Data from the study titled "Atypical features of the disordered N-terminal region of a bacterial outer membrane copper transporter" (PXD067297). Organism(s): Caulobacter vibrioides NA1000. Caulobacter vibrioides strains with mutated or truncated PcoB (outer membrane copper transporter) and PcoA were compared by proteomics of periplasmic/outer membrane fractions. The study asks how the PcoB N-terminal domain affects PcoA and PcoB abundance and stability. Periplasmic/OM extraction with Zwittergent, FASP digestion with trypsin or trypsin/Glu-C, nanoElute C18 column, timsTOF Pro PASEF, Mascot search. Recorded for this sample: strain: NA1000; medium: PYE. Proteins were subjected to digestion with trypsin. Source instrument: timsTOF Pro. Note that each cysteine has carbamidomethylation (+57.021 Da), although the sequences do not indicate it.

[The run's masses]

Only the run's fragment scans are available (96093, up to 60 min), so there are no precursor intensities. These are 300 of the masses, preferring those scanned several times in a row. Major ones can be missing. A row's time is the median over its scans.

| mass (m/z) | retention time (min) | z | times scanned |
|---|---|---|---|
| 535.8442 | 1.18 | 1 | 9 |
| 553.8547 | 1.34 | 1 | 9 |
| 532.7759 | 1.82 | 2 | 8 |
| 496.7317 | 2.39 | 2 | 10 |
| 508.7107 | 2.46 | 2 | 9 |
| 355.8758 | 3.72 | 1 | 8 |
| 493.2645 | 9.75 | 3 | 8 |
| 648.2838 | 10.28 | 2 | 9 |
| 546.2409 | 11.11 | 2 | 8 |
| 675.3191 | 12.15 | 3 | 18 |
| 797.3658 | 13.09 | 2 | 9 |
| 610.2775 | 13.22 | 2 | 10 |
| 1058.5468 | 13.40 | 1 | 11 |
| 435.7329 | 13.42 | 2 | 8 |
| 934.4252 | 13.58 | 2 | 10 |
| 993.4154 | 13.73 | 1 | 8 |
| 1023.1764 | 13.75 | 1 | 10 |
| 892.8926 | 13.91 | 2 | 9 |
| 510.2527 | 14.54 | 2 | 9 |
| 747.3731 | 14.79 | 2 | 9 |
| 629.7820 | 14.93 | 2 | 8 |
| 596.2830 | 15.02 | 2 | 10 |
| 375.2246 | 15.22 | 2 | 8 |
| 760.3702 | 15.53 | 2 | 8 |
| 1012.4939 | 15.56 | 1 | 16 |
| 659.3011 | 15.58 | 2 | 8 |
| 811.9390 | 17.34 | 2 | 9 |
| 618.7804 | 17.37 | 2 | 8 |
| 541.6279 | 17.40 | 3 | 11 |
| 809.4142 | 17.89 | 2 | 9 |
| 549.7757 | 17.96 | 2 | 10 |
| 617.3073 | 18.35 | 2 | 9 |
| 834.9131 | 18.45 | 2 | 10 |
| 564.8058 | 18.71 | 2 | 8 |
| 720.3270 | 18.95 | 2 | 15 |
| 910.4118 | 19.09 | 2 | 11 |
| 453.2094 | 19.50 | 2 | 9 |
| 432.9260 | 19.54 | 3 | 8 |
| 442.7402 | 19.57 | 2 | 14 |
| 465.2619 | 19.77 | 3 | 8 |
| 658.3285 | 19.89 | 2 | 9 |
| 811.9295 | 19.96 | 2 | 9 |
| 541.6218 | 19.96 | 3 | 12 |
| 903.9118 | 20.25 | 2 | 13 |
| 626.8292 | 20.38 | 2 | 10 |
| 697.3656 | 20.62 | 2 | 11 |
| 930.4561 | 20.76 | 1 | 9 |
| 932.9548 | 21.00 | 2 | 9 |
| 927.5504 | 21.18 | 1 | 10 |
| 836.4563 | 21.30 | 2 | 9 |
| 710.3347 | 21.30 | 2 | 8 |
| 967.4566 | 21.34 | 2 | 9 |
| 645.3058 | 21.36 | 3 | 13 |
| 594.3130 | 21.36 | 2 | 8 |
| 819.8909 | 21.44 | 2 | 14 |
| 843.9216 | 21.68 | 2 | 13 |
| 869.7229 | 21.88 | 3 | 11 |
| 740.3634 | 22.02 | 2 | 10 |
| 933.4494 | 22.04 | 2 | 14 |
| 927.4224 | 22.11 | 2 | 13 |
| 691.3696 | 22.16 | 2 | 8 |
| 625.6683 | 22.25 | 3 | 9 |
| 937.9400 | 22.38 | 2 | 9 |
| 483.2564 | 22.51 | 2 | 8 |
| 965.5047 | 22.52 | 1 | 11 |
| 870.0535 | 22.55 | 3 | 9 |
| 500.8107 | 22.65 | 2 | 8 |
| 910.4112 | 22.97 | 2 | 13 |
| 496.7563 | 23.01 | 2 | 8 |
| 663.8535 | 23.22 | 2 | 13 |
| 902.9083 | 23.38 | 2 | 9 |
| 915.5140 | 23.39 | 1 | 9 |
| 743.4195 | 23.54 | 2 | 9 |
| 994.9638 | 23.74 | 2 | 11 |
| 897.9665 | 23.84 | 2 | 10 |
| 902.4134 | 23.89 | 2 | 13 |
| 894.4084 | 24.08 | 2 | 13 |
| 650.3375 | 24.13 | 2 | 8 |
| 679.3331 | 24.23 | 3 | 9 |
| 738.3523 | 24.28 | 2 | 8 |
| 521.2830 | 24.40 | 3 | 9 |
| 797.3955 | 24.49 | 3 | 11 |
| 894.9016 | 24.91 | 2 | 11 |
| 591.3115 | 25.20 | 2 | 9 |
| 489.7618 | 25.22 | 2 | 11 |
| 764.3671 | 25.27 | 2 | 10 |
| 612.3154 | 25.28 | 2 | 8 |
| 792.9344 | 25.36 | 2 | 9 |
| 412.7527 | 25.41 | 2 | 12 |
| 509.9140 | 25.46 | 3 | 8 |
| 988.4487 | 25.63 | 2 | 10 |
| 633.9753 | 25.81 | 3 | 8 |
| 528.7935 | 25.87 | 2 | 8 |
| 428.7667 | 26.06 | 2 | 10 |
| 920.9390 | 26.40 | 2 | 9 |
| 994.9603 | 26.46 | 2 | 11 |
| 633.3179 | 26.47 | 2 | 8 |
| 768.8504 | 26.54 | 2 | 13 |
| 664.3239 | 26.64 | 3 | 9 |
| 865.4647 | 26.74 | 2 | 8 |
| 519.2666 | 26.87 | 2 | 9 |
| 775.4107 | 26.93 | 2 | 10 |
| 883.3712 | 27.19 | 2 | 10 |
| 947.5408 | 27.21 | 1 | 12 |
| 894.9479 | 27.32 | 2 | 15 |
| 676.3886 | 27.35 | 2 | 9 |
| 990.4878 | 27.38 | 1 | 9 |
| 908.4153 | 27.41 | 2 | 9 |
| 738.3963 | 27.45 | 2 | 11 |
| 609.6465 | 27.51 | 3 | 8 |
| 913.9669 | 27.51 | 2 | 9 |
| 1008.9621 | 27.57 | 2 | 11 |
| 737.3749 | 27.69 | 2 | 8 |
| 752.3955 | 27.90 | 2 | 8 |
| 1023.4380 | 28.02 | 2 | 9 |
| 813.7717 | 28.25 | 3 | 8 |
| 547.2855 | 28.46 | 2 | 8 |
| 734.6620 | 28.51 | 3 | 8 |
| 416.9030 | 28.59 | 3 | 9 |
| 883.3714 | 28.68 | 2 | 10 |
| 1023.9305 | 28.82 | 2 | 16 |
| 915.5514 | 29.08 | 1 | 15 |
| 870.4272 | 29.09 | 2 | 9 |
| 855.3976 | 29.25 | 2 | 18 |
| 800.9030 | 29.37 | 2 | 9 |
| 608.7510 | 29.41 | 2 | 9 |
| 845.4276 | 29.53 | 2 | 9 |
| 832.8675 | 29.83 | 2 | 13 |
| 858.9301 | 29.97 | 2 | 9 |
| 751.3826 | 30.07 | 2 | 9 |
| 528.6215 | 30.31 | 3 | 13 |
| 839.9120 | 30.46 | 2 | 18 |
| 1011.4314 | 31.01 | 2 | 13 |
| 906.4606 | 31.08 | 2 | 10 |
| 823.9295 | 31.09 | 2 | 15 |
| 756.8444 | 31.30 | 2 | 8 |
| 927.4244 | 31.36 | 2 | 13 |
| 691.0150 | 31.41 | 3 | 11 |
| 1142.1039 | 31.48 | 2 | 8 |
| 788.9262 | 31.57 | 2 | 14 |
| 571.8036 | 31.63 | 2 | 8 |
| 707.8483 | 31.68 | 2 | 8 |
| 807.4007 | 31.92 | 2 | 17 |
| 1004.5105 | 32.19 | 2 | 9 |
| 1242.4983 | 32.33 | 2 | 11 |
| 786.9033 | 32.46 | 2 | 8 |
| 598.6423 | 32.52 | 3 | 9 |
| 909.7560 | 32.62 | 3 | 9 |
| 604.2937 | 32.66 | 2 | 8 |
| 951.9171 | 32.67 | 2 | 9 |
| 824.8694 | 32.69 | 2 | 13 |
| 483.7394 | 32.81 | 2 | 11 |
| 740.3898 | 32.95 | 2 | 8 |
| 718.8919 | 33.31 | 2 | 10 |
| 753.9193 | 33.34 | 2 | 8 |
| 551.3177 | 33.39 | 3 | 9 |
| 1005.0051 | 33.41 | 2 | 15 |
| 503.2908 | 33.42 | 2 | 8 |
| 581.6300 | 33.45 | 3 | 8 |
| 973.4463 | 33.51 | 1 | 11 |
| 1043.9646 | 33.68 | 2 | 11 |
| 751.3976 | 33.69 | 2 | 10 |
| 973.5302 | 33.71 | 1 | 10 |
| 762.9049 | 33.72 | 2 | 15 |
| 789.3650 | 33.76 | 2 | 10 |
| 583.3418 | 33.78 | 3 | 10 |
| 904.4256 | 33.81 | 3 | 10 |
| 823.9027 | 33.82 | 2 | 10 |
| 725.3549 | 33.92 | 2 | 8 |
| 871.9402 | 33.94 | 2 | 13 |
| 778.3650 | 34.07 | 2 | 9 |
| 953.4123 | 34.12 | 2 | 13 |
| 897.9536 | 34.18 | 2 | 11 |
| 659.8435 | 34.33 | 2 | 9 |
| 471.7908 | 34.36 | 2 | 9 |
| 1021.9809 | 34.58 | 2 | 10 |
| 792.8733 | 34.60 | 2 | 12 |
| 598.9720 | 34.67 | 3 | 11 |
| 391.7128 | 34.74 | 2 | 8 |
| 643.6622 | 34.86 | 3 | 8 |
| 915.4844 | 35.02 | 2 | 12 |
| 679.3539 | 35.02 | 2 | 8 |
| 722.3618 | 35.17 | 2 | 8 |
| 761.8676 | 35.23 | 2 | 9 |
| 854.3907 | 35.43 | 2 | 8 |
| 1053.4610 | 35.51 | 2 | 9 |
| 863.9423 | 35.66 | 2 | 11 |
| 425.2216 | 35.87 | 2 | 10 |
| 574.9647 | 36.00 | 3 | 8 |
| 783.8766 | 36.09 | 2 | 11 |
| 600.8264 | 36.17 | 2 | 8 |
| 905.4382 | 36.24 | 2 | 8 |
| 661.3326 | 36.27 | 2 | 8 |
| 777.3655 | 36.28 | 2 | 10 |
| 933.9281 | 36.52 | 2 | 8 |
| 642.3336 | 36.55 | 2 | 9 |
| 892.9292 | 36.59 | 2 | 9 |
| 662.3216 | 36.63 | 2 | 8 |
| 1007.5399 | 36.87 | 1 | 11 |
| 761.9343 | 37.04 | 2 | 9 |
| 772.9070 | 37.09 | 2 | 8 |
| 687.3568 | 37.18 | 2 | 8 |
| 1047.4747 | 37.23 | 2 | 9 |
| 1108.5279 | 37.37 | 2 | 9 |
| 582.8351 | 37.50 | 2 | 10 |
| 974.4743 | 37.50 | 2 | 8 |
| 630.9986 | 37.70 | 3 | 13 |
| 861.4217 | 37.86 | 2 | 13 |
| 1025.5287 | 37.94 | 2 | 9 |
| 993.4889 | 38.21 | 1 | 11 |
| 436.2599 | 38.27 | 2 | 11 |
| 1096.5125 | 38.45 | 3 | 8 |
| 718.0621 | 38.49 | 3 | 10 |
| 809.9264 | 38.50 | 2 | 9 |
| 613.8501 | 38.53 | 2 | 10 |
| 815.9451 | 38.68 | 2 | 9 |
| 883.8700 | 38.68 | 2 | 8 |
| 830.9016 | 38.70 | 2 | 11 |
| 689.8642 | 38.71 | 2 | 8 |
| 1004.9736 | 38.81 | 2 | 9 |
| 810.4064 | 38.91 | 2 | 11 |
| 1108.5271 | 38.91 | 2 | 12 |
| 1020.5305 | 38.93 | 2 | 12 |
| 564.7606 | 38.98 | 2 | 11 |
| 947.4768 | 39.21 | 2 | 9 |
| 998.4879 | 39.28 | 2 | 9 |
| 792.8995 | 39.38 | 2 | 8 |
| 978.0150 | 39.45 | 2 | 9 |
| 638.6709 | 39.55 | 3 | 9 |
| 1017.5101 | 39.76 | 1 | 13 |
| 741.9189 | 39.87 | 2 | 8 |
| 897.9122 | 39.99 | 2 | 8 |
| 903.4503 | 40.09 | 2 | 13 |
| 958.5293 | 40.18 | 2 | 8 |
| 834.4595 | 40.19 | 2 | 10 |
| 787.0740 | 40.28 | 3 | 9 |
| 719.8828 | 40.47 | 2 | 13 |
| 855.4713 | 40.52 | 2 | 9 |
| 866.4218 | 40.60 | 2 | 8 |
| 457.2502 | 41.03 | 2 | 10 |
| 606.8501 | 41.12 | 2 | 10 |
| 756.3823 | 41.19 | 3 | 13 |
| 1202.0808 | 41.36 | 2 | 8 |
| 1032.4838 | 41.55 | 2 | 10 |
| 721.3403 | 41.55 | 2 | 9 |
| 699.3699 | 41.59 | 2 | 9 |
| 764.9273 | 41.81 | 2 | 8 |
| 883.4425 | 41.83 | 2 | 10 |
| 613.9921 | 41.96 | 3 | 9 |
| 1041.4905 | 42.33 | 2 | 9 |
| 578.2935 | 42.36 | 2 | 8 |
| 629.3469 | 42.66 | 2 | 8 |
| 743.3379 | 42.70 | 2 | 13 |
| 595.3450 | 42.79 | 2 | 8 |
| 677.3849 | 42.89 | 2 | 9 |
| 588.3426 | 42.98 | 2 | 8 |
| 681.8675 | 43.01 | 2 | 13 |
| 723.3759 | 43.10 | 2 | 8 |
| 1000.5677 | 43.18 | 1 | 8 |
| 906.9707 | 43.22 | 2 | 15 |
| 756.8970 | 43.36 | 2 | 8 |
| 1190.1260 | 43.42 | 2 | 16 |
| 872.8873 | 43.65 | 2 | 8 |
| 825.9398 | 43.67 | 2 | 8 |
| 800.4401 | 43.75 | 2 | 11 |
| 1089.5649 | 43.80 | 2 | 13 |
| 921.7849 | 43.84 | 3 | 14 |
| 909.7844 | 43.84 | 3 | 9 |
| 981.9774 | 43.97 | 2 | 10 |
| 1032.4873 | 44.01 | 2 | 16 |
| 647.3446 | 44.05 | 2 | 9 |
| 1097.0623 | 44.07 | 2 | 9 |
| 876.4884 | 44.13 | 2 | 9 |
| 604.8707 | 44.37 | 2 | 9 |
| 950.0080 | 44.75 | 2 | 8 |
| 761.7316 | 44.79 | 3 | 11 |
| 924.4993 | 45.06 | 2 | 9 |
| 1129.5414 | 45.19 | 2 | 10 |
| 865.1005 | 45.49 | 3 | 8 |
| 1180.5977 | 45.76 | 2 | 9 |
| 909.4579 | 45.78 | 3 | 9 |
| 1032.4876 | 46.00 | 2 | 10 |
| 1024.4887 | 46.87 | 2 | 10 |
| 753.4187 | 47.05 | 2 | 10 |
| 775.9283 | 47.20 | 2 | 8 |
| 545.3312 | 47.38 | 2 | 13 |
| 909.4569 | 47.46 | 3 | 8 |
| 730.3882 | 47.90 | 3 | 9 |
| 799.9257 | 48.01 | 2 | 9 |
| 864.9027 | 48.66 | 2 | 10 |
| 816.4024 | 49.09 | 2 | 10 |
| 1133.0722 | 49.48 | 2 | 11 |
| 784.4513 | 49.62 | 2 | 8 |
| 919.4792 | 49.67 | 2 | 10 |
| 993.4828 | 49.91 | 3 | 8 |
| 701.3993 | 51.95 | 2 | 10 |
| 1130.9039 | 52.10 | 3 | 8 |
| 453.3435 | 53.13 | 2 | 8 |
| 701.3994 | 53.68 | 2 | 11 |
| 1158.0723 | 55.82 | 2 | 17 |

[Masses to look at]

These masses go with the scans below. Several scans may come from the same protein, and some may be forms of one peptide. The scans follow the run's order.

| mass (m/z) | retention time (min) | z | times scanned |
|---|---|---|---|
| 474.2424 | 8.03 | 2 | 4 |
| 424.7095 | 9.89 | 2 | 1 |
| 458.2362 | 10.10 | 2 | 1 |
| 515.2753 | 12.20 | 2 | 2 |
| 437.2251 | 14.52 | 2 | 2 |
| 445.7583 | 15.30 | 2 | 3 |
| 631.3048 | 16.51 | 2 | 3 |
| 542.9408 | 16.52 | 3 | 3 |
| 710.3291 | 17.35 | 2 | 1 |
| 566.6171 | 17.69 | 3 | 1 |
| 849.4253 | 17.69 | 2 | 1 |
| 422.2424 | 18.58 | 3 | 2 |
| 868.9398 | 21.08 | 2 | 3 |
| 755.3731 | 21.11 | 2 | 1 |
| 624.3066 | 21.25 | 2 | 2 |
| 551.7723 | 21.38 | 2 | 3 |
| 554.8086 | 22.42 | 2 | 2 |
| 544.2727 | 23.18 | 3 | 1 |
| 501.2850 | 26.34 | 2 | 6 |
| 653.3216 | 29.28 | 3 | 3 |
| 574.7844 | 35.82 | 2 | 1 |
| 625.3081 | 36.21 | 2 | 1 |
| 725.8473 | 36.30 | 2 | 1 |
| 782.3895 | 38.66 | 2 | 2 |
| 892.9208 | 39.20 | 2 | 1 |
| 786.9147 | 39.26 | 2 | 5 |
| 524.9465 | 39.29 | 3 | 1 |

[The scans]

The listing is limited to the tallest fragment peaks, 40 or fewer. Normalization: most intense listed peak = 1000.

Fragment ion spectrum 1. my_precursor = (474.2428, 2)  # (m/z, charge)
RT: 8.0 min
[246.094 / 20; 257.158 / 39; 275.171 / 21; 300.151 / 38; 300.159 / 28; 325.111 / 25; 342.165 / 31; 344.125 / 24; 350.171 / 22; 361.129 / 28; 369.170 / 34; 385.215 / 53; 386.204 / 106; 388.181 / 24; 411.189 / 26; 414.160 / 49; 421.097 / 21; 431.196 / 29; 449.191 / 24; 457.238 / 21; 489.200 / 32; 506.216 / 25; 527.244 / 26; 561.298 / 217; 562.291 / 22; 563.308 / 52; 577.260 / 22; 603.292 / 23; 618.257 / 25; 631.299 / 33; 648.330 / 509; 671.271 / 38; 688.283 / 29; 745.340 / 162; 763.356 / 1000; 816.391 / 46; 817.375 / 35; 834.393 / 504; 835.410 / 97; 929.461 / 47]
Candidate peptides: {"LADSSAQQK": "near certain"}
From: Intermediate filament-like cell shape determinant creS (creS, A0A0H3CD98)
Marked peaks:
275.17	y2 +QK
561.30	y5 +SAQ
648.33	y6 +S
763.36	y7 +D
834.39	y8 +A
257.16	y2-H2O
386.20	y3-NH3
457.24	y4-NH3
631.30	y6-NH3
745.34	y7-H2O
816.39	y8-H2O
527.24	b6-H2O

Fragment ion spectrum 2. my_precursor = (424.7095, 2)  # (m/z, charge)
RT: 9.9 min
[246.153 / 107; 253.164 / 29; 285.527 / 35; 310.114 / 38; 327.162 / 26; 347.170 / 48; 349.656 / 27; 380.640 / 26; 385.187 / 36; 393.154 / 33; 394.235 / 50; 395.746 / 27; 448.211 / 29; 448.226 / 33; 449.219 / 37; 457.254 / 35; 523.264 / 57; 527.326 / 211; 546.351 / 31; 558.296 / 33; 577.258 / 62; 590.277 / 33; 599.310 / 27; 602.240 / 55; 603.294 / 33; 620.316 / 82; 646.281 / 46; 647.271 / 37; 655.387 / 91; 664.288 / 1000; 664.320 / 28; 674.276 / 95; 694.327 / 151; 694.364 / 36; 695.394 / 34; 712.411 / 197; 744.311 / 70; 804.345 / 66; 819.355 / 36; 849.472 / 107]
Candidate peptides: {"ALSESDAR": "near certain"}
From: a variant or close relative of Intermediate filament-like cell shape determinant creS (creS, A0A0H3CD98)
Marked peaks:
246.15	y2 +AR
448.21	y4 +SD
577.26	y5 +E
664.29	y6 +S
646.28	y6-H2O
647.27	y6-NH3

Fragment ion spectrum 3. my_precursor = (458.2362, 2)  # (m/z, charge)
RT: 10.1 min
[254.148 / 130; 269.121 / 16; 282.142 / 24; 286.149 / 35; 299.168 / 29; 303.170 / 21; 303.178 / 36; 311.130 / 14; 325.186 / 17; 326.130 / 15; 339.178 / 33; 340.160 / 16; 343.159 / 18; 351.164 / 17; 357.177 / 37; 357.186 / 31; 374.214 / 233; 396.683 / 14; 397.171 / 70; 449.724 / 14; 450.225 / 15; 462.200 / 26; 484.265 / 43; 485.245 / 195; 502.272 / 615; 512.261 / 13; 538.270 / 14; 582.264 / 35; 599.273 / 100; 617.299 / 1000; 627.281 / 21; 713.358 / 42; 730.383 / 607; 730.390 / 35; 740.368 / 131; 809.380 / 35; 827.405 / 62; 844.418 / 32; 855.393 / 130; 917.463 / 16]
Candidate peptides: {"ANLDQAQR": "near certain"}
From: Intermediate filament-like cell shape determinant creS (creS, A0A0H3CD98)
Marked peaks:
303.18	y2 +QR
374.21	y3 +A
502.27	y4 +Q
617.30	y5 +D
730.38	y6 +L
844.42	y7 +N
299.17	b3 +ANL
286.15	y2-NH3
357.19	y3-NH3
484.27	y4-H2O
485.25	y4-NH3
713.36	y6-NH3
827.41	y7-NH3
282.14	b3-NH3
397.17	b4-NH3
449.72	precursor-NH3++
343.16	NLD internal
357.18	LDQ internal
450.23	precursor-NH3++ isotope

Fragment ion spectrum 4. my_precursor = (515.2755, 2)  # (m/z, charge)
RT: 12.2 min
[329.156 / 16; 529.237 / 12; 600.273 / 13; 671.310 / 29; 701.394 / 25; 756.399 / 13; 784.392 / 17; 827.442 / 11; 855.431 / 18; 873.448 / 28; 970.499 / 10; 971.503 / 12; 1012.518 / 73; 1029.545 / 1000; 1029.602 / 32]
Candidate peptides: {"RGDAEAALAR": "very likely"}
From: Intermediate filament-like cell shape determinant creS (creS, A0A0H3CD98)
Marked peaks:
701.39	y7
873.45	y9 +GD
329.16	b3 +RGD
529.24	b5 +AE
600.27	b6 +A
671.31	b7 +A
784.39	b8 +L
855.43	b9 +A
756.40	a8
1029.55	precursor

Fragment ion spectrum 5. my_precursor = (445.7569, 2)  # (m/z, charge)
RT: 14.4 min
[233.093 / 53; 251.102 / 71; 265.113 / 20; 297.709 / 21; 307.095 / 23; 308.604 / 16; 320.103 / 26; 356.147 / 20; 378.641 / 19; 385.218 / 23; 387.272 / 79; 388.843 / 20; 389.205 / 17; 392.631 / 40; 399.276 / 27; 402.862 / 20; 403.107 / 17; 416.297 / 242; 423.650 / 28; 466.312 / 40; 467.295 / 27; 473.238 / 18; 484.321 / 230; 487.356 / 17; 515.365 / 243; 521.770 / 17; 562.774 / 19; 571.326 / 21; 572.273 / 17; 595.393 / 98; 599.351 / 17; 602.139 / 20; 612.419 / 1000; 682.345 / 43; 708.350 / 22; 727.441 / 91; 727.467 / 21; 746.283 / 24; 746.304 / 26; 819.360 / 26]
Candidate peptides: {"YDPVIRK": "very likely"}
From: Large ribosomal subunit protein bL33 (rpmG, B8GZL9)
Marked peaks:
416.30	y3 +IRK
515.37	y4 +V
612.42	y5 +P
727.44	y6 +D
399.28	y3-NH3
595.39	y5-NH3
251.10	a2
466.31	PVIR internal

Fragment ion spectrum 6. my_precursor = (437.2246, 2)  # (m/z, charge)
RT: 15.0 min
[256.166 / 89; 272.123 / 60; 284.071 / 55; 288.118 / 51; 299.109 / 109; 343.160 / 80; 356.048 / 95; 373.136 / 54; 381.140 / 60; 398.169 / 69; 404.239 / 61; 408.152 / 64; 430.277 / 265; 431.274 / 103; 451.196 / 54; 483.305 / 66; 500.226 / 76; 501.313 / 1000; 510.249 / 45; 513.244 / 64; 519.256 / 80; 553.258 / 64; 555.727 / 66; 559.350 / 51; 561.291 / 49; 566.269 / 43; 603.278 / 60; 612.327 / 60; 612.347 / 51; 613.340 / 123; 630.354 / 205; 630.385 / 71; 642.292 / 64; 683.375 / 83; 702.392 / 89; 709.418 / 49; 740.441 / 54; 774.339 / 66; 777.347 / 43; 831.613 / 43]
Candidate peptides: {"GDAEAALAR": "very likely"}
From: Intermediate filament-like cell shape determinant creS (creS, A0A0H3CD98)
Marked peaks:
430.28	y4
501.31	y5 +A
630.35	y6 +E
373.14	b4
612.35	y6-H2O
613.34	y6-NH3
683.38	y7-H2O
256.17	AAL internal
272.12	AEA internal
343.16	AEAA internal

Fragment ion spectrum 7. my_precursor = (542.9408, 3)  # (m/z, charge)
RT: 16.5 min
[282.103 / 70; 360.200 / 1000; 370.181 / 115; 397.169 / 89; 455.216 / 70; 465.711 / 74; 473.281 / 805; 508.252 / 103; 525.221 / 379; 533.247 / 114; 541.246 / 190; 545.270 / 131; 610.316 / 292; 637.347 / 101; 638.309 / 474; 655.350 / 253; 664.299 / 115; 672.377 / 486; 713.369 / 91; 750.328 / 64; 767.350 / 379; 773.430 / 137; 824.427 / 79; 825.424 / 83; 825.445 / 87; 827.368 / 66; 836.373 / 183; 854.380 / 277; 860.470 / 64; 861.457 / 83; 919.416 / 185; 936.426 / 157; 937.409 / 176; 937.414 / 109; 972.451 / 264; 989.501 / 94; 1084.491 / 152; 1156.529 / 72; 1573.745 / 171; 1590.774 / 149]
Candidate peptides: {"MQHQIESTQAIGQR": "near certain"}
From: Intermediate filament-like cell shape determinant creS (creS, A0A0H3CD98)
Marked peaks:
360.20	y3 +GQR
473.28	y4 +I
672.38	y6 +QA
773.43	y7 +T
860.47	y8 +S
989.50	y9 +E
397.17	b3 +MQH
525.22	b4 +Q
638.31	b5 +I
767.35	b6 +E
854.38	b7 +S
655.35	y6-NH3
750.33	b6-NH3
836.37	b7-H2O
937.41	b8-H2O
533.25	b9-H2O++
610.32	a5
508.25	HQIE internal

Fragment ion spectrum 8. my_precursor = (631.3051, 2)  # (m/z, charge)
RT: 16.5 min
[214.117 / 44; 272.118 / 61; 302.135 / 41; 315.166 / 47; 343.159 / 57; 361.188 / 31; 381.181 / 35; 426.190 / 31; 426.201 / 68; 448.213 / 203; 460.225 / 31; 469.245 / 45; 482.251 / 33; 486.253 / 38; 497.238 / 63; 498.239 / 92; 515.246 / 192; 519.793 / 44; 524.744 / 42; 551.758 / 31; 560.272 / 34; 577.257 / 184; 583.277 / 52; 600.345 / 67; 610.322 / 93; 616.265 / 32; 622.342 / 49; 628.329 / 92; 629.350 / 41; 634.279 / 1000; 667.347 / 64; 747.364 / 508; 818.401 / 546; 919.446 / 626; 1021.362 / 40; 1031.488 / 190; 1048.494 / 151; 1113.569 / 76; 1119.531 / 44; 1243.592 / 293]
Candidate peptides: {"AAAETALGESDAR": "near certain"}
From: Intermediate filament-like cell shape determinant creS (creS, A0A0H3CD98)
Marked peaks:
361.19	y3 +DAR
448.21	y4 +S
577.26	y5 +E
634.28	y6 +G
747.36	y7 +L
818.40	y8 +A
919.45	y9 +T
460.23	y9++
1048.49	y10 +E
524.74	y10++
1119.53	y11 +A
560.27	y11++
214.12	b3 +AAA
343.16	b4 +E
515.25	b6 +TA
628.33	b7 +L
616.27	y6-H2O
551.76	y11-NH3++
426.20	b5-H2O
497.24	b6-H2O
610.32	b7-H2O
667.35	b8-H2O
315.17	a4
302.14	AET internal

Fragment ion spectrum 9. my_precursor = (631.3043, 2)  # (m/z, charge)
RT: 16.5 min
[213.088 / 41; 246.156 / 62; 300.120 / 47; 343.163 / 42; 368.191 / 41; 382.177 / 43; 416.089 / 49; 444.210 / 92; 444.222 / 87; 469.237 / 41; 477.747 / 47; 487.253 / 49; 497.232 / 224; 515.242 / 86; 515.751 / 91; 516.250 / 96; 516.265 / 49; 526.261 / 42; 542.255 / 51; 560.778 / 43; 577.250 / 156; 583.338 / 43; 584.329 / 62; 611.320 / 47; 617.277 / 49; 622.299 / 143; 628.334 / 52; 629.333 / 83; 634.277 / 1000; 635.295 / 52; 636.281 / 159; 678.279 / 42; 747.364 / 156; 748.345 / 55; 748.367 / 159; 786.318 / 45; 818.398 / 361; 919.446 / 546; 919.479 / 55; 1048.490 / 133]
The same precursor as scan 8 and at about the same time. Recurring here: that scan's b6, b7, y5, y6, y7, y8, y9 and y10.
Candidate peptides: {"AAAETALGESDAR": "near certain"}
From: Intermediate filament-like cell shape determinant creS (creS, A0A0H3CD98)
Marked peaks:
246.16	y2 +AR
577.25	y5 +ESD
634.28	y6 +G
747.36	y7 +L
818.40	y8 +A
919.45	y9 +T
1048.49	y10 +E
343.16	b4
444.21	b5 +T
515.24	b6 +A
628.33	b7 +L
515.75	y10-H2O++
497.23	b6-H2O
487.25	a6
622.30	precursor-H2O++
516.25	y10-H2O++ isotope

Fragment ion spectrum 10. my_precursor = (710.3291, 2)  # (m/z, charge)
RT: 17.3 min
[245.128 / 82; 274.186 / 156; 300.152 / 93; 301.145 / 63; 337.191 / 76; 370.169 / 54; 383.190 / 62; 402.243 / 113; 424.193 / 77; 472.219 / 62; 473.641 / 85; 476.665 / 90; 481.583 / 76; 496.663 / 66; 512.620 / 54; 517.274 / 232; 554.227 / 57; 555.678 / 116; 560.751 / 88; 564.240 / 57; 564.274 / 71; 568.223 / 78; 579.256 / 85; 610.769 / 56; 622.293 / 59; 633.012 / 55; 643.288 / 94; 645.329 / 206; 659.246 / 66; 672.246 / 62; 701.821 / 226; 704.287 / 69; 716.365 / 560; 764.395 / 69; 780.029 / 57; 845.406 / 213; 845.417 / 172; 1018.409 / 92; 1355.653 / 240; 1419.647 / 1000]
Candidate peptides: {"LDAM[+15.9949]QEAQDQVR": "near certain"}
From: Intermediate filament-like cell shape determinant creS (creS, A0A0H3CD98)
Marked peaks:
274.19	y2 +VR
402.24	y3 +Q
517.27	y4 +D
645.33	y5 +Q
716.37	y6 +A
845.41	y7 +E
560.75	y9++ +M[+15.9949]Q
300.15	b3 +LDA
704.29	b6 +M[+15.9949]QE
1018.41	b9 +AQD
383.19	b4-CH4SO
1419.65	precursor

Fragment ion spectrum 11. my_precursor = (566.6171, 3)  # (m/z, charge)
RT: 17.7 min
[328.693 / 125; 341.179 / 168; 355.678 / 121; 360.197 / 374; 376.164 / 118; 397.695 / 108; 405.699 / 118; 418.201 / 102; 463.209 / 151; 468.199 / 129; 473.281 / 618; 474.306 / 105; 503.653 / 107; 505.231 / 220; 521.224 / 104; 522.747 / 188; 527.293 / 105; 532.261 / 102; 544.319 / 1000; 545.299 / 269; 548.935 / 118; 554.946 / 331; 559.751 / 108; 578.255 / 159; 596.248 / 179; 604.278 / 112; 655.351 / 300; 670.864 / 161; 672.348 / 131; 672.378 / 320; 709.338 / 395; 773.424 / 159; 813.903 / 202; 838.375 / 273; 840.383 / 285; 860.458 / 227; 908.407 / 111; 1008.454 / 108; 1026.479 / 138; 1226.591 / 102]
Against scan 7, the neutral mass is about 71.03 Da heavier. The peaks in common include that scan's y3, y4, y6, y7 and y8. Shifted by that mass: that scan's b3 to 468.20 (b4 here), b5 to 709.34 (b6 here), b6 to 838.38 (b7 here).
Candidate peptides: {"AMQHQIESTQAIGQR": "near certain"}
From: Intermediate filament-like cell shape determinant creS (creS, A0A0H3CD98)
Marked peaks:
360.20	y3 +GQR
473.28	y4 +I
544.32	y5 +A
672.38	y6 +Q
773.42	y7 +T
860.46	y8 +S
813.90	y14++
468.20	b4
709.34	b6 +QI
838.38	b7 +E
463.21	b8++ +S
1026.48	b9 +T
527.29	y5-NH3
655.35	y6-NH3
578.26	b5-H2O
1008.45	b9-H2O
505.23	b9-NH3++
604.28	b11-H2O++

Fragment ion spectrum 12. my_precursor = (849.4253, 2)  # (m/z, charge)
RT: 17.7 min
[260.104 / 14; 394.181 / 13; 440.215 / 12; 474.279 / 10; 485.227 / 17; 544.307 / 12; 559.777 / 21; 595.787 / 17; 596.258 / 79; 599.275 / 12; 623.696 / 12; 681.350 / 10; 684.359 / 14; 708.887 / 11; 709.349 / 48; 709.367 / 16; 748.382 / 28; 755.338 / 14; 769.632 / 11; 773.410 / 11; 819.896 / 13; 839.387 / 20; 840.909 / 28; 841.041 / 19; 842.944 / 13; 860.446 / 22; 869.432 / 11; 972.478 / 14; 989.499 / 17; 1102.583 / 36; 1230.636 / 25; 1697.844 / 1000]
Relative to scan 7, this peptide measures about 71.04 Da heavier. Shared peaks include that scan's y9. Shifted by that mass: that scan's b4 to 596.26 (b5 here), b5 to 709.35 (b6 here).
Candidate peptides: {"AMQHQIESTQAIGQR": "very likely"}
From: Intermediate filament-like cell shape determinant creS (creS, A0A0H3CD98)
Marked peaks:
860.45	y8
989.50	y9 +E
1102.58	y10 +I
1230.64	y11 +Q
684.36	y12++ +H
748.38	y13++ +Q
596.26	b5
709.35	b6 +I
972.48	y9-NH3
681.35	a6
840.91	precursor-NH3++
1697.84	precursor

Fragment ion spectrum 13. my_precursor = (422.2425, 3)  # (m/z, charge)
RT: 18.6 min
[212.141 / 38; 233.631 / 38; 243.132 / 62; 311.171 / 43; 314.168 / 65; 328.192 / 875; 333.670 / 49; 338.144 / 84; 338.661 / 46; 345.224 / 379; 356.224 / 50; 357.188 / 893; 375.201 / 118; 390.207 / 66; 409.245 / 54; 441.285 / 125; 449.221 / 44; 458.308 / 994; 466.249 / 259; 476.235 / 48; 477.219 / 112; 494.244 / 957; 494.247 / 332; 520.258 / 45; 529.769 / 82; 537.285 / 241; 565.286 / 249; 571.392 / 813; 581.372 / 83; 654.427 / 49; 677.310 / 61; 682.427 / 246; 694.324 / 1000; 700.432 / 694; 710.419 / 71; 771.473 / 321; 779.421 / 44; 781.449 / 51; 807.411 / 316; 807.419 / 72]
Candidate peptides: {"RAEHAELIAVR": "near certain"}
From: Intermediate filament-like cell shape determinant creS (creS, A0A0H3CD98)
Marked peaks:
345.22	y3 +AVR
458.31	y4 +I
571.39	y5 +L
700.43	y6 +E
771.47	y7 +A
357.19	b3 +RAE
494.25	b4 +H
565.29	b5 +A
694.32	b6 +E
807.41	b7 +L
441.29	y4-NH3
682.43	y6-H2O
476.24	b4-H2O
477.22	b4-NH3
338.66	b6-H2O++
537.29	b10-NH3++
466.25	a4
779.42	a7
243.13	EL internal
314.17	AEL internal
338.14	AEH internal

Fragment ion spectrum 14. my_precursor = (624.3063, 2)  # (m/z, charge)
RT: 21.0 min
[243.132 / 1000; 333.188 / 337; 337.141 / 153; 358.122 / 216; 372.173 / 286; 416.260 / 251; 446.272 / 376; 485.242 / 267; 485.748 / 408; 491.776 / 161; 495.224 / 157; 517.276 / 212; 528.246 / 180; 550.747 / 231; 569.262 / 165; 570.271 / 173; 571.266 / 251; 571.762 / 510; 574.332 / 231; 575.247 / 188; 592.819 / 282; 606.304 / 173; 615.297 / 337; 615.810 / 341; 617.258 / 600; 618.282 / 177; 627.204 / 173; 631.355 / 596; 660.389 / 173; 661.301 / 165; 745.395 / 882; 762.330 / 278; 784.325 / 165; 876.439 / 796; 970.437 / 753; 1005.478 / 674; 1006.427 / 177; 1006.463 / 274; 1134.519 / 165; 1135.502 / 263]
Candidate peptides: {"LEEMNGQISAR": "near certain"}
From: Intermediate filament-like cell shape determinant creS (creS, A0A0H3CD98)
Marked peaks:
333.19	y3 +SAR
446.27	y4 +I
574.33	y5 +Q
631.36	y6 +G
745.40	y7 +N
876.44	y8 +M
1005.48	y9 +E
1134.52	y10 +E
243.13	b2 +LE
372.17	b3 +E
617.26	b5 +MN
784.33	b7-H2O
615.30	precursor-H2O++

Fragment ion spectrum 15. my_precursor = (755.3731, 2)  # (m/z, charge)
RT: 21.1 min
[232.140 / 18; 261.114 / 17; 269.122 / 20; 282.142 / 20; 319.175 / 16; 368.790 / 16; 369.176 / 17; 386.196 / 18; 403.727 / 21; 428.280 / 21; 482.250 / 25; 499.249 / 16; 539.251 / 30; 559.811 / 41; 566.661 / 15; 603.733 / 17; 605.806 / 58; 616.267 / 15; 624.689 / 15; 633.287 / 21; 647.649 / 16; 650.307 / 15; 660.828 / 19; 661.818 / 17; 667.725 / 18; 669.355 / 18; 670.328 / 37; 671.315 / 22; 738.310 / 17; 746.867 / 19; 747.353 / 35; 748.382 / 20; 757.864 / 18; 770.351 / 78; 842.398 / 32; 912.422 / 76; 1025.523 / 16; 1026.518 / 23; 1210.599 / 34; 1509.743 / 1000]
Candidate peptides: {"AVENALAAHQADSGR": "near certain"}
From: Intermediate filament-like cell shape determinant creS (creS, A0A0H3CD98)
Marked peaks:
232.14	y2 +GR
319.18	y3 +S
633.29	y6 +QAD
770.35	y7 +H
912.42	y9 +AA
1025.52	y10 +L
1210.60	y12 +NA
605.81	y12++
670.33	y13++ +E
669.36	b7
616.27	y6-NH3
661.82	y13-NH3++
282.14	b3-H2O
746.87	precursor-NH3++
1509.74	precursor

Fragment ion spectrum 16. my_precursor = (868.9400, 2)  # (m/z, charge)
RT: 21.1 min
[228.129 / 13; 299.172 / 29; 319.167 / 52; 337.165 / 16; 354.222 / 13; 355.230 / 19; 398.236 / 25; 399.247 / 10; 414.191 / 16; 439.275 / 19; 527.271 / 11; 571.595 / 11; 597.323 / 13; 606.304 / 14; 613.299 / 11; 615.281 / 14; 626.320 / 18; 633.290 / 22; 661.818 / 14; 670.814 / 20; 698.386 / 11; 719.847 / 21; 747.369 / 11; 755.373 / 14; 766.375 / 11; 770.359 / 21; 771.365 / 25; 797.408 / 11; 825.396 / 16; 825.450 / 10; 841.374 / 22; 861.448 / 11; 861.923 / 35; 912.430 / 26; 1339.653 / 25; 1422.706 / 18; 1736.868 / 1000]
Against scan 15, the neutral mass is about 227.13 Da heavier. Recurring here: scan 15's y3, y6, y7 and y9.
Candidate peptides: {"VQAVENALAAHQADSGR": "very likely"}
From: Intermediate filament-like cell shape determinant creS (creS, A0A0H3CD98)
Marked peaks:
319.17	y3 +SGR
633.29	y6 +QAD
770.36	y7 +H
912.43	y9 +AA
1339.65	y13
719.85	y14++ +V
755.37	y15++ +A
299.17	b3 +VQA
398.24	b4 +V
825.45	b8
615.28	y6-H2O
661.82	y13-NH3++
1736.87	precursor

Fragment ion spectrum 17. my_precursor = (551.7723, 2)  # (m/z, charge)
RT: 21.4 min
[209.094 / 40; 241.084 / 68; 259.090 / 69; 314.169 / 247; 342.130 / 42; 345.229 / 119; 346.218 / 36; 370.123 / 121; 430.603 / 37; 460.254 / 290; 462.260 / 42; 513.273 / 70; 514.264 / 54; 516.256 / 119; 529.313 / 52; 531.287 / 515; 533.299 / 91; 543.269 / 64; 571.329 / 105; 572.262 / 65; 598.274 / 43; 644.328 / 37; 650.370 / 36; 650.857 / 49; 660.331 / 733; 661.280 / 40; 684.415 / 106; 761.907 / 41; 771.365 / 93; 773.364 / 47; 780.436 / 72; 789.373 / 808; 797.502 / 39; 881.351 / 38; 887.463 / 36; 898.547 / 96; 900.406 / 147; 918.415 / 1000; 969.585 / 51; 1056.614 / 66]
Candidate peptides: {"ALEEEADGLR": "near certain"}
From: Intermediate filament-like cell shape determinant creS (creS, A0A0H3CD98)
Marked peaks:
345.23	y3 +GLR
460.25	y4 +D
531.29	y5 +A
660.33	y6 +E
789.37	y7 +E
918.42	y8 +E
516.26	y9++ +L
314.17	b3 +ALE
572.26	b5 +EE
513.27	y5-H2O
514.26	y5-NH3
771.37	y7-H2O
900.41	y8-H2O
543.27	precursor-NH3++
241.08	EE-H2O internal
259.09	EE internal

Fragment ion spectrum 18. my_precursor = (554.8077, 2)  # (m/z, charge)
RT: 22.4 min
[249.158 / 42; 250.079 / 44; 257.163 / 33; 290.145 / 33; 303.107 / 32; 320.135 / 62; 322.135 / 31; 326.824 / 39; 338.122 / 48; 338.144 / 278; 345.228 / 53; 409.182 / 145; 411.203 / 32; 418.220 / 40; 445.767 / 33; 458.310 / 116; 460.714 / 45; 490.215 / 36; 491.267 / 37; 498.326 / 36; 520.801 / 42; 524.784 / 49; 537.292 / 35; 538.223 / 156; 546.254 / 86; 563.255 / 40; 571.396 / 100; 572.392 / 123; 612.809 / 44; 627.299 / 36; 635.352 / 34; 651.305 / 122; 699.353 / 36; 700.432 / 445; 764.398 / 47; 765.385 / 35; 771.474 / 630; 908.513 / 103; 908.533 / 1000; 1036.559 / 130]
Compared with scan 13, this peptide measures about 156.10 Da lighter. The peaks in common include scan 13's y3, y4, y5, y6 and y7. Shifted by that mass: scan 13's b4 to 338.14 (b3 here), b5 to 409.18 (b4 here), b6 to 538.22 (b5 here), b7 to 651.31 (b6 here).
Candidate peptides: {"AEHAELIAVR": "near certain"}
From: Intermediate filament-like cell shape determinant creS (creS, A0A0H3CD98)
Marked peaks:
345.23	y3 +AVR
458.31	y4 +I
571.40	y5 +L
700.43	y6 +E
771.47	y7 +A
908.53	y8 +H
338.14	b3 +AEH
409.18	b4 +A
538.22	b5 +E
651.31	b6 +L
764.40	b7 +I
418.22	b8++ +A
257.16	y2-NH3
445.77	y8-H2O++
320.14	b3-H2O

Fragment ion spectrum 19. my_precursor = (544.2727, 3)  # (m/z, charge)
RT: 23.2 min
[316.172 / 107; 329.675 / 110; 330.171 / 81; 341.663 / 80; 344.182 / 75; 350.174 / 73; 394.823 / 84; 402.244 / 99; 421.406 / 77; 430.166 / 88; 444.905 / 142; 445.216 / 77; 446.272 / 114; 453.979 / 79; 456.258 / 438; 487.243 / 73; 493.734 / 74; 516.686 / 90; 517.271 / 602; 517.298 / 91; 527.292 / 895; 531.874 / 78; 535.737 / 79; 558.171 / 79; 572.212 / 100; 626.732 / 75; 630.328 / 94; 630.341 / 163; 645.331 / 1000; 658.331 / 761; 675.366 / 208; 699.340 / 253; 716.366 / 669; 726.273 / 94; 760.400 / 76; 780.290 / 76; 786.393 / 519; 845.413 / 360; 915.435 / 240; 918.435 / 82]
Relative to scan 10, this peptide measures about 211.15 Da heavier. Shared peaks include that scan's y3, y4, y5, y6 and y7. Shifted by that mass: that scan's b6 to 915.44 (b8 here).
Candidate peptides: {"ARLDAMQEAQDQVR": "near certain"}
From: Intermediate filament-like cell shape determinant creS (creS, A0A0H3CD98)
Marked peaks:
402.24	y3 +QVR
517.27	y4 +D
645.33	y5 +Q
716.37	y6 +A
845.41	y7 +E
487.24	y8++ +Q
456.26	b4
527.29	b5 +A
658.33	b6 +M
329.68	b6++
786.39	b7 +Q
915.44	b8 +E
493.73	b9++ +A
699.34	y6-NH3
350.17	y6-NH3++
630.34	a6

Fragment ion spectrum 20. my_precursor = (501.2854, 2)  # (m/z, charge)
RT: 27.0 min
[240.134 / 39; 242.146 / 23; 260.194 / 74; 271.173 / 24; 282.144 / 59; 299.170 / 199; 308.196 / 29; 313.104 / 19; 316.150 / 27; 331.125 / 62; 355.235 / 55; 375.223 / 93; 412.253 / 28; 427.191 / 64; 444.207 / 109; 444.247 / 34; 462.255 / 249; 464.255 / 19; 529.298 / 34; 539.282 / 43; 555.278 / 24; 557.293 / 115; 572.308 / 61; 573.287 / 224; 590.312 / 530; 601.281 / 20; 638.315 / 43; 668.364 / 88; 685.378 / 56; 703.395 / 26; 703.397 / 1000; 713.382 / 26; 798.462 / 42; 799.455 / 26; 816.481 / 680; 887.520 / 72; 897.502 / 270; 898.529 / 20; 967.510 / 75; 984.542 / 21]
Candidate peptides: {"NALLQSDLK": "near certain"}
From: Intermediate filament-like cell shape determinant creS (creS, A0A0H3CD98)
Marked peaks:
260.19	y2 +LK
375.22	y3 +D
462.26	y4 +S
590.31	y5 +Q
703.40	y6 +L
816.48	y7 +L
887.52	y8 +A
299.17	b3 +NAL
412.25	b4 +L
444.25	y4-H2O
572.31	y5-H2O
573.29	y5-NH3
685.38	y6-H2O
798.46	y7-H2O
799.46	y7-NH3
282.14	b3-NH3
271.17	a3
316.15	SDL internal
331.13	QSD internal
355.24	LLQ internal
444.21	LQSD internal

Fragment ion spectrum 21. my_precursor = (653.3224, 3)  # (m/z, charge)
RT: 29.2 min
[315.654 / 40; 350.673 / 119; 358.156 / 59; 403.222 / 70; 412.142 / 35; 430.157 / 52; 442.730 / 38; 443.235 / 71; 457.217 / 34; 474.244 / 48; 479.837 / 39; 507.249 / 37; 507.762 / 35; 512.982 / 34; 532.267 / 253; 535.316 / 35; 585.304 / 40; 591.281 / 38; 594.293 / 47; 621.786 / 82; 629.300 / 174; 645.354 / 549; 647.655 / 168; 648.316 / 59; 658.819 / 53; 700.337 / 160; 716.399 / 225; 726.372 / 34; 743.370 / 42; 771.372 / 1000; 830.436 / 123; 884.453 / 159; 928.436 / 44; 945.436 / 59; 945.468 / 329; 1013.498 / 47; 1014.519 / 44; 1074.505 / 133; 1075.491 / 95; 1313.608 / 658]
Candidate peptides: {"RQTQDAALEDNALEIDR": "near certain"}
From: Intermediate filament-like cell shape determinant creS (creS, A0A0H3CD98)
Marked peaks:
532.27	y4
645.35	y5 +L
716.40	y6 +A
830.44	y7 +N
945.47	y8 +D
1074.51	y9 +E
594.29	y10++ +L
629.30	b5
700.34	b6 +A
350.67	b6++
771.37	b7 +A
884.45	b8 +L
442.73	b8++
1013.50	b9 +E
507.25	b9++
621.79	b11++ +DN
1313.61	b12 +A
928.44	y8-NH3
647.66	precursor-NH3+++
430.16	EDNA internal

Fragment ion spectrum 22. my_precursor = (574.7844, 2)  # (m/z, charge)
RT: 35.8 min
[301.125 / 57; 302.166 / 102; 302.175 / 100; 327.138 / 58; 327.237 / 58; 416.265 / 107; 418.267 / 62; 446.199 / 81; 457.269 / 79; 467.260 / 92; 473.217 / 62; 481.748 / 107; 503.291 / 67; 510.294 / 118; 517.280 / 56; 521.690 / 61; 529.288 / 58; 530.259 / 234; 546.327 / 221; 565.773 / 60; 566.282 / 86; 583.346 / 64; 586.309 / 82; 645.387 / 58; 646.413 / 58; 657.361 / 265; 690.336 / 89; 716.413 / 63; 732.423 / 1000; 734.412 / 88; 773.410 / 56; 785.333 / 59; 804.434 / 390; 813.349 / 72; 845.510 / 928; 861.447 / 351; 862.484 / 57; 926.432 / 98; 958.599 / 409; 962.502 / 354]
Candidate peptides: {"ADTGFFYVTK": "near certain"}
From: Large ribosomal subunit protein bL33 (rpmG, B8GZL9)
Marked peaks:
510.29	y4
657.36	y5 +F
804.43	y6 +F
861.45	y7 +G
962.50	y8 +T
481.75	y8++
530.26	y9-H2O++
565.77	precursor-H2O++
566.28	precursor-NH3++

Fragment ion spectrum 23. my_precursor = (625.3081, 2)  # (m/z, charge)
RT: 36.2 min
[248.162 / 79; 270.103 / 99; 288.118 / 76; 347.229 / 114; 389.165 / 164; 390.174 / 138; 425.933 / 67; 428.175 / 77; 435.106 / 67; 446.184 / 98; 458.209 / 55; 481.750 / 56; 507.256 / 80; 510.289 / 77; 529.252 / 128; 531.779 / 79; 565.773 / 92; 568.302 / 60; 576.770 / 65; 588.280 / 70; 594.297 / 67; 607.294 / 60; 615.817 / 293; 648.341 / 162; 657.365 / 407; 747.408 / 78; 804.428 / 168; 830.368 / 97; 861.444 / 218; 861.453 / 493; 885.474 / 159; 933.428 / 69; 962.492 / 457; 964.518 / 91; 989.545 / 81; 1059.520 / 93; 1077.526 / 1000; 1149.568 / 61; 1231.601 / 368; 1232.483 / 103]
Compared with scan 22, this peptide measures about 101.05 Da heavier. Shared peaks include that scan's y4, y5, y6, y7, y8 and y8++.
Candidate peptides: {"TADTGFFYVTK": "near certain"}
From: Large ribosomal subunit protein bL33 (rpmG, B8GZL9)
Marked peaks:
248.16	y2 +TK
347.23	y3 +V
510.29	y4 +Y
657.37	y5 +F
804.43	y6 +F
861.45	y7 +G
962.49	y8 +T
481.75	y8++
1077.53	y9 +D
288.12	b3 +TAD
389.17	b4 +T
446.18	b5 +G
1059.52	y9-H2O
565.77	y10-H2O++
428.18	b5-H2O
458.21	FFY internal

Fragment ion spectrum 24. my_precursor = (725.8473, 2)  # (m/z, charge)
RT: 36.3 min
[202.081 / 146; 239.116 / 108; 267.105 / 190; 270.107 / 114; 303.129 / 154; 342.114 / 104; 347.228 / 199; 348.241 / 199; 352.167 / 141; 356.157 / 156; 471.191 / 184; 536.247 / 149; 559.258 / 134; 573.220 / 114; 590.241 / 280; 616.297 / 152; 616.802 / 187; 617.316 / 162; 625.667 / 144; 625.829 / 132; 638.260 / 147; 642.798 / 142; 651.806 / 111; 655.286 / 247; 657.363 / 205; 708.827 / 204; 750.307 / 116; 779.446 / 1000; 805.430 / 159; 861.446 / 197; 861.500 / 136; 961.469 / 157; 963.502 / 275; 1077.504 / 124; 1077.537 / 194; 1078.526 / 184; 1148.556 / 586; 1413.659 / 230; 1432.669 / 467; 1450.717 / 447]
Compared with scan 23, the neutral mass is about 201.08 Da heavier. Shared peaks include scan 23's y3, y5, y7 and y9. Moved by the same mass: that scan's b4 to 590.24 (b6 here).
Candidate peptides: {"NSTADTGFFYVTK": "near certain"}
From: Large ribosomal subunit protein bL33 (rpmG, B8GZL9)
Marked peaks:
347.23	y3 +VTK
657.36	y5 +FY
861.45	y7 +GF
1077.54	y9 +DT
1148.56	y10 +A
202.08	b2 +NS
303.13	b3 +T
590.24	b6 +ADT
616.30	y11-H2O++
616.80	y11-NH3++
356.16	b4-H2O
471.19	b5-H2O
573.22	b6-NH3
352.17	GFF internal

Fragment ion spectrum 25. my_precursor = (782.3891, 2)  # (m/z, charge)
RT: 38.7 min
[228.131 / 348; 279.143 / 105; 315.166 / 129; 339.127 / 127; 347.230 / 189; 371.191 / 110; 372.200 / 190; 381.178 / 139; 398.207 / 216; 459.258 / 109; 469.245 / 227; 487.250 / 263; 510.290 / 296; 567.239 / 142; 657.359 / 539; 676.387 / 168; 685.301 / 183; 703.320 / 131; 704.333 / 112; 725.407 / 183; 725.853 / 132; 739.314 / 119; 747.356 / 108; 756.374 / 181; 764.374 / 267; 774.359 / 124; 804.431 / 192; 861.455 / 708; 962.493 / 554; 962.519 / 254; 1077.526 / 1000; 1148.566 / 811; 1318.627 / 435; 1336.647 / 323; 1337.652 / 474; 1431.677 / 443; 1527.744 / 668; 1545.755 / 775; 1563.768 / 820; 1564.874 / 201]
Compared with scan 24, this peptide measures about 113.08 Da heavier. The peaks in common include that scan's y3, y5, y7, y9 and y10. Moved by the same mass: that scan's b2 to 315.17 (b3 here), b6 to 703.32 (b7 here).
Candidate peptides: {"LNSTADTGFFYVTK": "near certain"}
From: Large ribosomal subunit protein bL33 (rpmG, B8GZL9)
Marked peaks:
347.23	y3 +VTK
510.29	y4 +Y
657.36	y5 +F
804.43	y6 +F
861.46	y7 +G
962.49	y8 +T
1077.53	y9 +D
1148.57	y10 +A
1336.65	y12 +ST
725.85	y13++ +N
228.13	b2 +LN
315.17	b3 +S
487.25	b5 +TA
703.32	b7 +DT
1318.63	y12-H2O
398.21	b4-H2O
469.25	b5-H2O
459.26	a5
1563.77	precursor
1337.65	y12 isotope

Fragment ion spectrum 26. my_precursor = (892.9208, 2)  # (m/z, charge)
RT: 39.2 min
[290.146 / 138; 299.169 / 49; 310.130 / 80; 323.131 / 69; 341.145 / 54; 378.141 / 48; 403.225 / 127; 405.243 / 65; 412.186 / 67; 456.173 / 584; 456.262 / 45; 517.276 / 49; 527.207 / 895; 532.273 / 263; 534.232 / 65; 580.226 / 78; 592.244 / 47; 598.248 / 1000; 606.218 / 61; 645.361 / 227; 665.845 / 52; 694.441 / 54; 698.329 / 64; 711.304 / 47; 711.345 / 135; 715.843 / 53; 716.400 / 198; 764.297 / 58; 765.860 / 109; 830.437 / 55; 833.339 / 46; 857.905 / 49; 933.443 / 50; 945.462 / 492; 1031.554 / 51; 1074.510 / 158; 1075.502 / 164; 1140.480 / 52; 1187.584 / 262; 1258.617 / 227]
Compared with scan 21, this peptide measures about 173.12 Da lighter. Shared peaks include scan 21's y4, y5, y6, y7, y8 and y9. Shifted by that mass: that scan's b5 to 456.17 (b4 here), b6 to 527.21 (b5 here), b7 to 598.25 (b6 here), b12 to 1140.48 (b11 here).
Candidate peptides: {"[-17.0265]-QTQDAALEDNALEIDR": "near certain"}
From: Intermediate filament-like cell shape determinant creS (creS, A0A0H3CD98)
Marked peaks:
290.15	y2 +DR
403.23	y3 +I
532.27	y4 +E
645.36	y5 +L
716.40	y6 +A
830.44	y7 +N
945.46	y8 +D
1074.51	y9 +E
1187.58	y10 +L
1258.62	y11 +A
341.15	b3 +[-17.0265]-QTQ
456.17	b4 +D
527.21	b5 +A
598.25	b6 +A
1140.48	b11
323.13	b3-H2O
580.23	b6-H2O
299.17	NAL internal

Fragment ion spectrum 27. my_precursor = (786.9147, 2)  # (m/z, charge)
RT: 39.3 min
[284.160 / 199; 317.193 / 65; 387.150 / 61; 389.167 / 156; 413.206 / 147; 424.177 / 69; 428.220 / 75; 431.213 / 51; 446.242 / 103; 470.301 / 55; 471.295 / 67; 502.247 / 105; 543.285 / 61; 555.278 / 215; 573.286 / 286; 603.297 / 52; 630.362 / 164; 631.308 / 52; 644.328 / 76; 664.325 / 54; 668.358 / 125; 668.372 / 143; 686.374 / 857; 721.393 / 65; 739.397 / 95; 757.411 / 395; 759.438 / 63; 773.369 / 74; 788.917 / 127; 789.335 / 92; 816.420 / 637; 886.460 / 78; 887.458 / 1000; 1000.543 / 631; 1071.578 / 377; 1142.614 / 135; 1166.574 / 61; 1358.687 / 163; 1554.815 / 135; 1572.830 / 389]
Candidate peptides: {"LTSEAALAEGALEAAR": "near certain"}
From: Intermediate filament-like cell shape determinant creS (creS, A0A0H3CD98)
Marked peaks:
317.19	y3 +AAR
446.24	y4 +E
630.36	y6 +AL
816.42	y8 +EG
887.46	y9 +A
1000.54	y10 +L
1071.58	y11 +A
1142.61	y12 +A
1358.69	y14 +SE
431.21	b4
502.25	b5 +A
573.29	b6 +A
686.37	b7 +L
757.41	b8 +A
886.46	b9 +E
428.22	y4-H2O
284.16	b3-H2O
413.21	b4-H2O
555.28	b6-H2O
668.36	b7-H2O
739.40	b8-H2O
1572.83	precursor
389.17	TSEA internal

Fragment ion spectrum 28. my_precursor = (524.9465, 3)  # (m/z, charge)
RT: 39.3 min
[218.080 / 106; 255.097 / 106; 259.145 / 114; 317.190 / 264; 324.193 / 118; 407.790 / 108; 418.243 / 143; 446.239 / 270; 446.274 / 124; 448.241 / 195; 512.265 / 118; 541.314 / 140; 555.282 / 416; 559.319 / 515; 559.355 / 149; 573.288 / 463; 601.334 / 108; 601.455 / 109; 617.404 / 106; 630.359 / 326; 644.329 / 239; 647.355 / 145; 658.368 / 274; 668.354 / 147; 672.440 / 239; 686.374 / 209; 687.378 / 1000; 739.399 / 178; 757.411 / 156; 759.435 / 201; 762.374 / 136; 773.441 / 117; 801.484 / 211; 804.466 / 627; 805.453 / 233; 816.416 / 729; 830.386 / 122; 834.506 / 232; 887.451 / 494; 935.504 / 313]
Same neutral mass as scan 27, in a different charge state and at about the same time. Shared peaks include scan 27's b6, b7, b8, y3, y4, y6, y8 and y9.
Candidate peptides: {"LTSEAALAEGALEAAR": "near certain"}
From: Intermediate filament-like cell shape determinant creS (creS, A0A0H3CD98)
Marked peaks:
317.19	y3 +AAR
446.24	y4 +E
559.32	y5 +L
630.36	y6 +A
687.38	y7 +G
816.42	y8 +E
887.45	y9 +A
573.29	b6
686.37	b7 +L
757.41	b8 +A
541.31	y5-H2O
555.28	b6-H2O
668.35	b7-H2O
739.40	b8-H2O

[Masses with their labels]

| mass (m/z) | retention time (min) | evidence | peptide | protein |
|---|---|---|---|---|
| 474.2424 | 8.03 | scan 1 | LADSSAQQK | creS |
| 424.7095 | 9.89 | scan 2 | ALSESDAR | a variant or close relative of creS |
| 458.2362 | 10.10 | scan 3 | ANLDQAQR | creS |
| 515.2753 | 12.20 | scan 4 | RGDAEAALAR | creS |
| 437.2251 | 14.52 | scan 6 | GDAEAALAR | creS |
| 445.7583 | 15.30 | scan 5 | YDPVIRK | rpmG |
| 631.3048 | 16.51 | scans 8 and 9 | AAAETALGESDAR | creS |
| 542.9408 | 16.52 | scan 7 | MQHQIESTQAIGQR | creS |
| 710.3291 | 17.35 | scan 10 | LDAM[+15.9949]QEAQDQVR | creS |
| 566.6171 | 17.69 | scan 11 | AMQHQIESTQAIGQR | creS |
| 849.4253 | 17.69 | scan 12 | AMQHQIESTQAIGQR | creS |
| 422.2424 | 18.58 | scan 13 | RAEHAELIAVR | creS |
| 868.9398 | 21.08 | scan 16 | VQAVENALAAHQADSGR | creS |
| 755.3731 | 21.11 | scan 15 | AVENALAAHQADSGR | creS |
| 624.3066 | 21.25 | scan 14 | LEEMNGQISAR | creS |
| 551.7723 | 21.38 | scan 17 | ALEEEADGLR | creS |
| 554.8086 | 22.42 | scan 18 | AEHAELIAVR | creS |
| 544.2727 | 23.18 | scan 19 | ARLDAMQEAQDQVR | creS |
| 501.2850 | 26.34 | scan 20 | NALLQSDLK | creS |
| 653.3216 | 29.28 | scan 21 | RQTQDAALEDNALEIDR | creS |
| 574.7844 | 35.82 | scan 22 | ADTGFFYVTK | rpmG |
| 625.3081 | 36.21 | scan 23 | TADTGFFYVTK | rpmG |
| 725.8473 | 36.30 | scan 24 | NSTADTGFFYVTK | rpmG |
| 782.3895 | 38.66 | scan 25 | LNSTADTGFFYVTK | rpmG |
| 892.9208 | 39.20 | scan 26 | [-17.0265]-QTQDAALEDNALEIDR | creS |
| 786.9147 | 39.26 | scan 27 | LTSEAALAEGALEAAR | creS |
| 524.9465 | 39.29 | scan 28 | LTSEAALAEGALEAAR | creS |

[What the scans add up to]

- Scans 1, 2, 3, 4, 6, 7, 8, 9, 10, 11, 12, 13, 14, 15, 16, 17, 18, 19, 20, 21, 26, 27 and 28: 20 peptides of Intermediate filament-like cell shape determinant creS (creS, A0A0H3CD98) or of its close relatives.
- Scans 5, 22, 23, 24 and 25: 5 peptides of Large ribosomal subunit protein bL33 (rpmG, B8GZL9). These scans cover residues 11-24 and 39-45 of its 55 residues.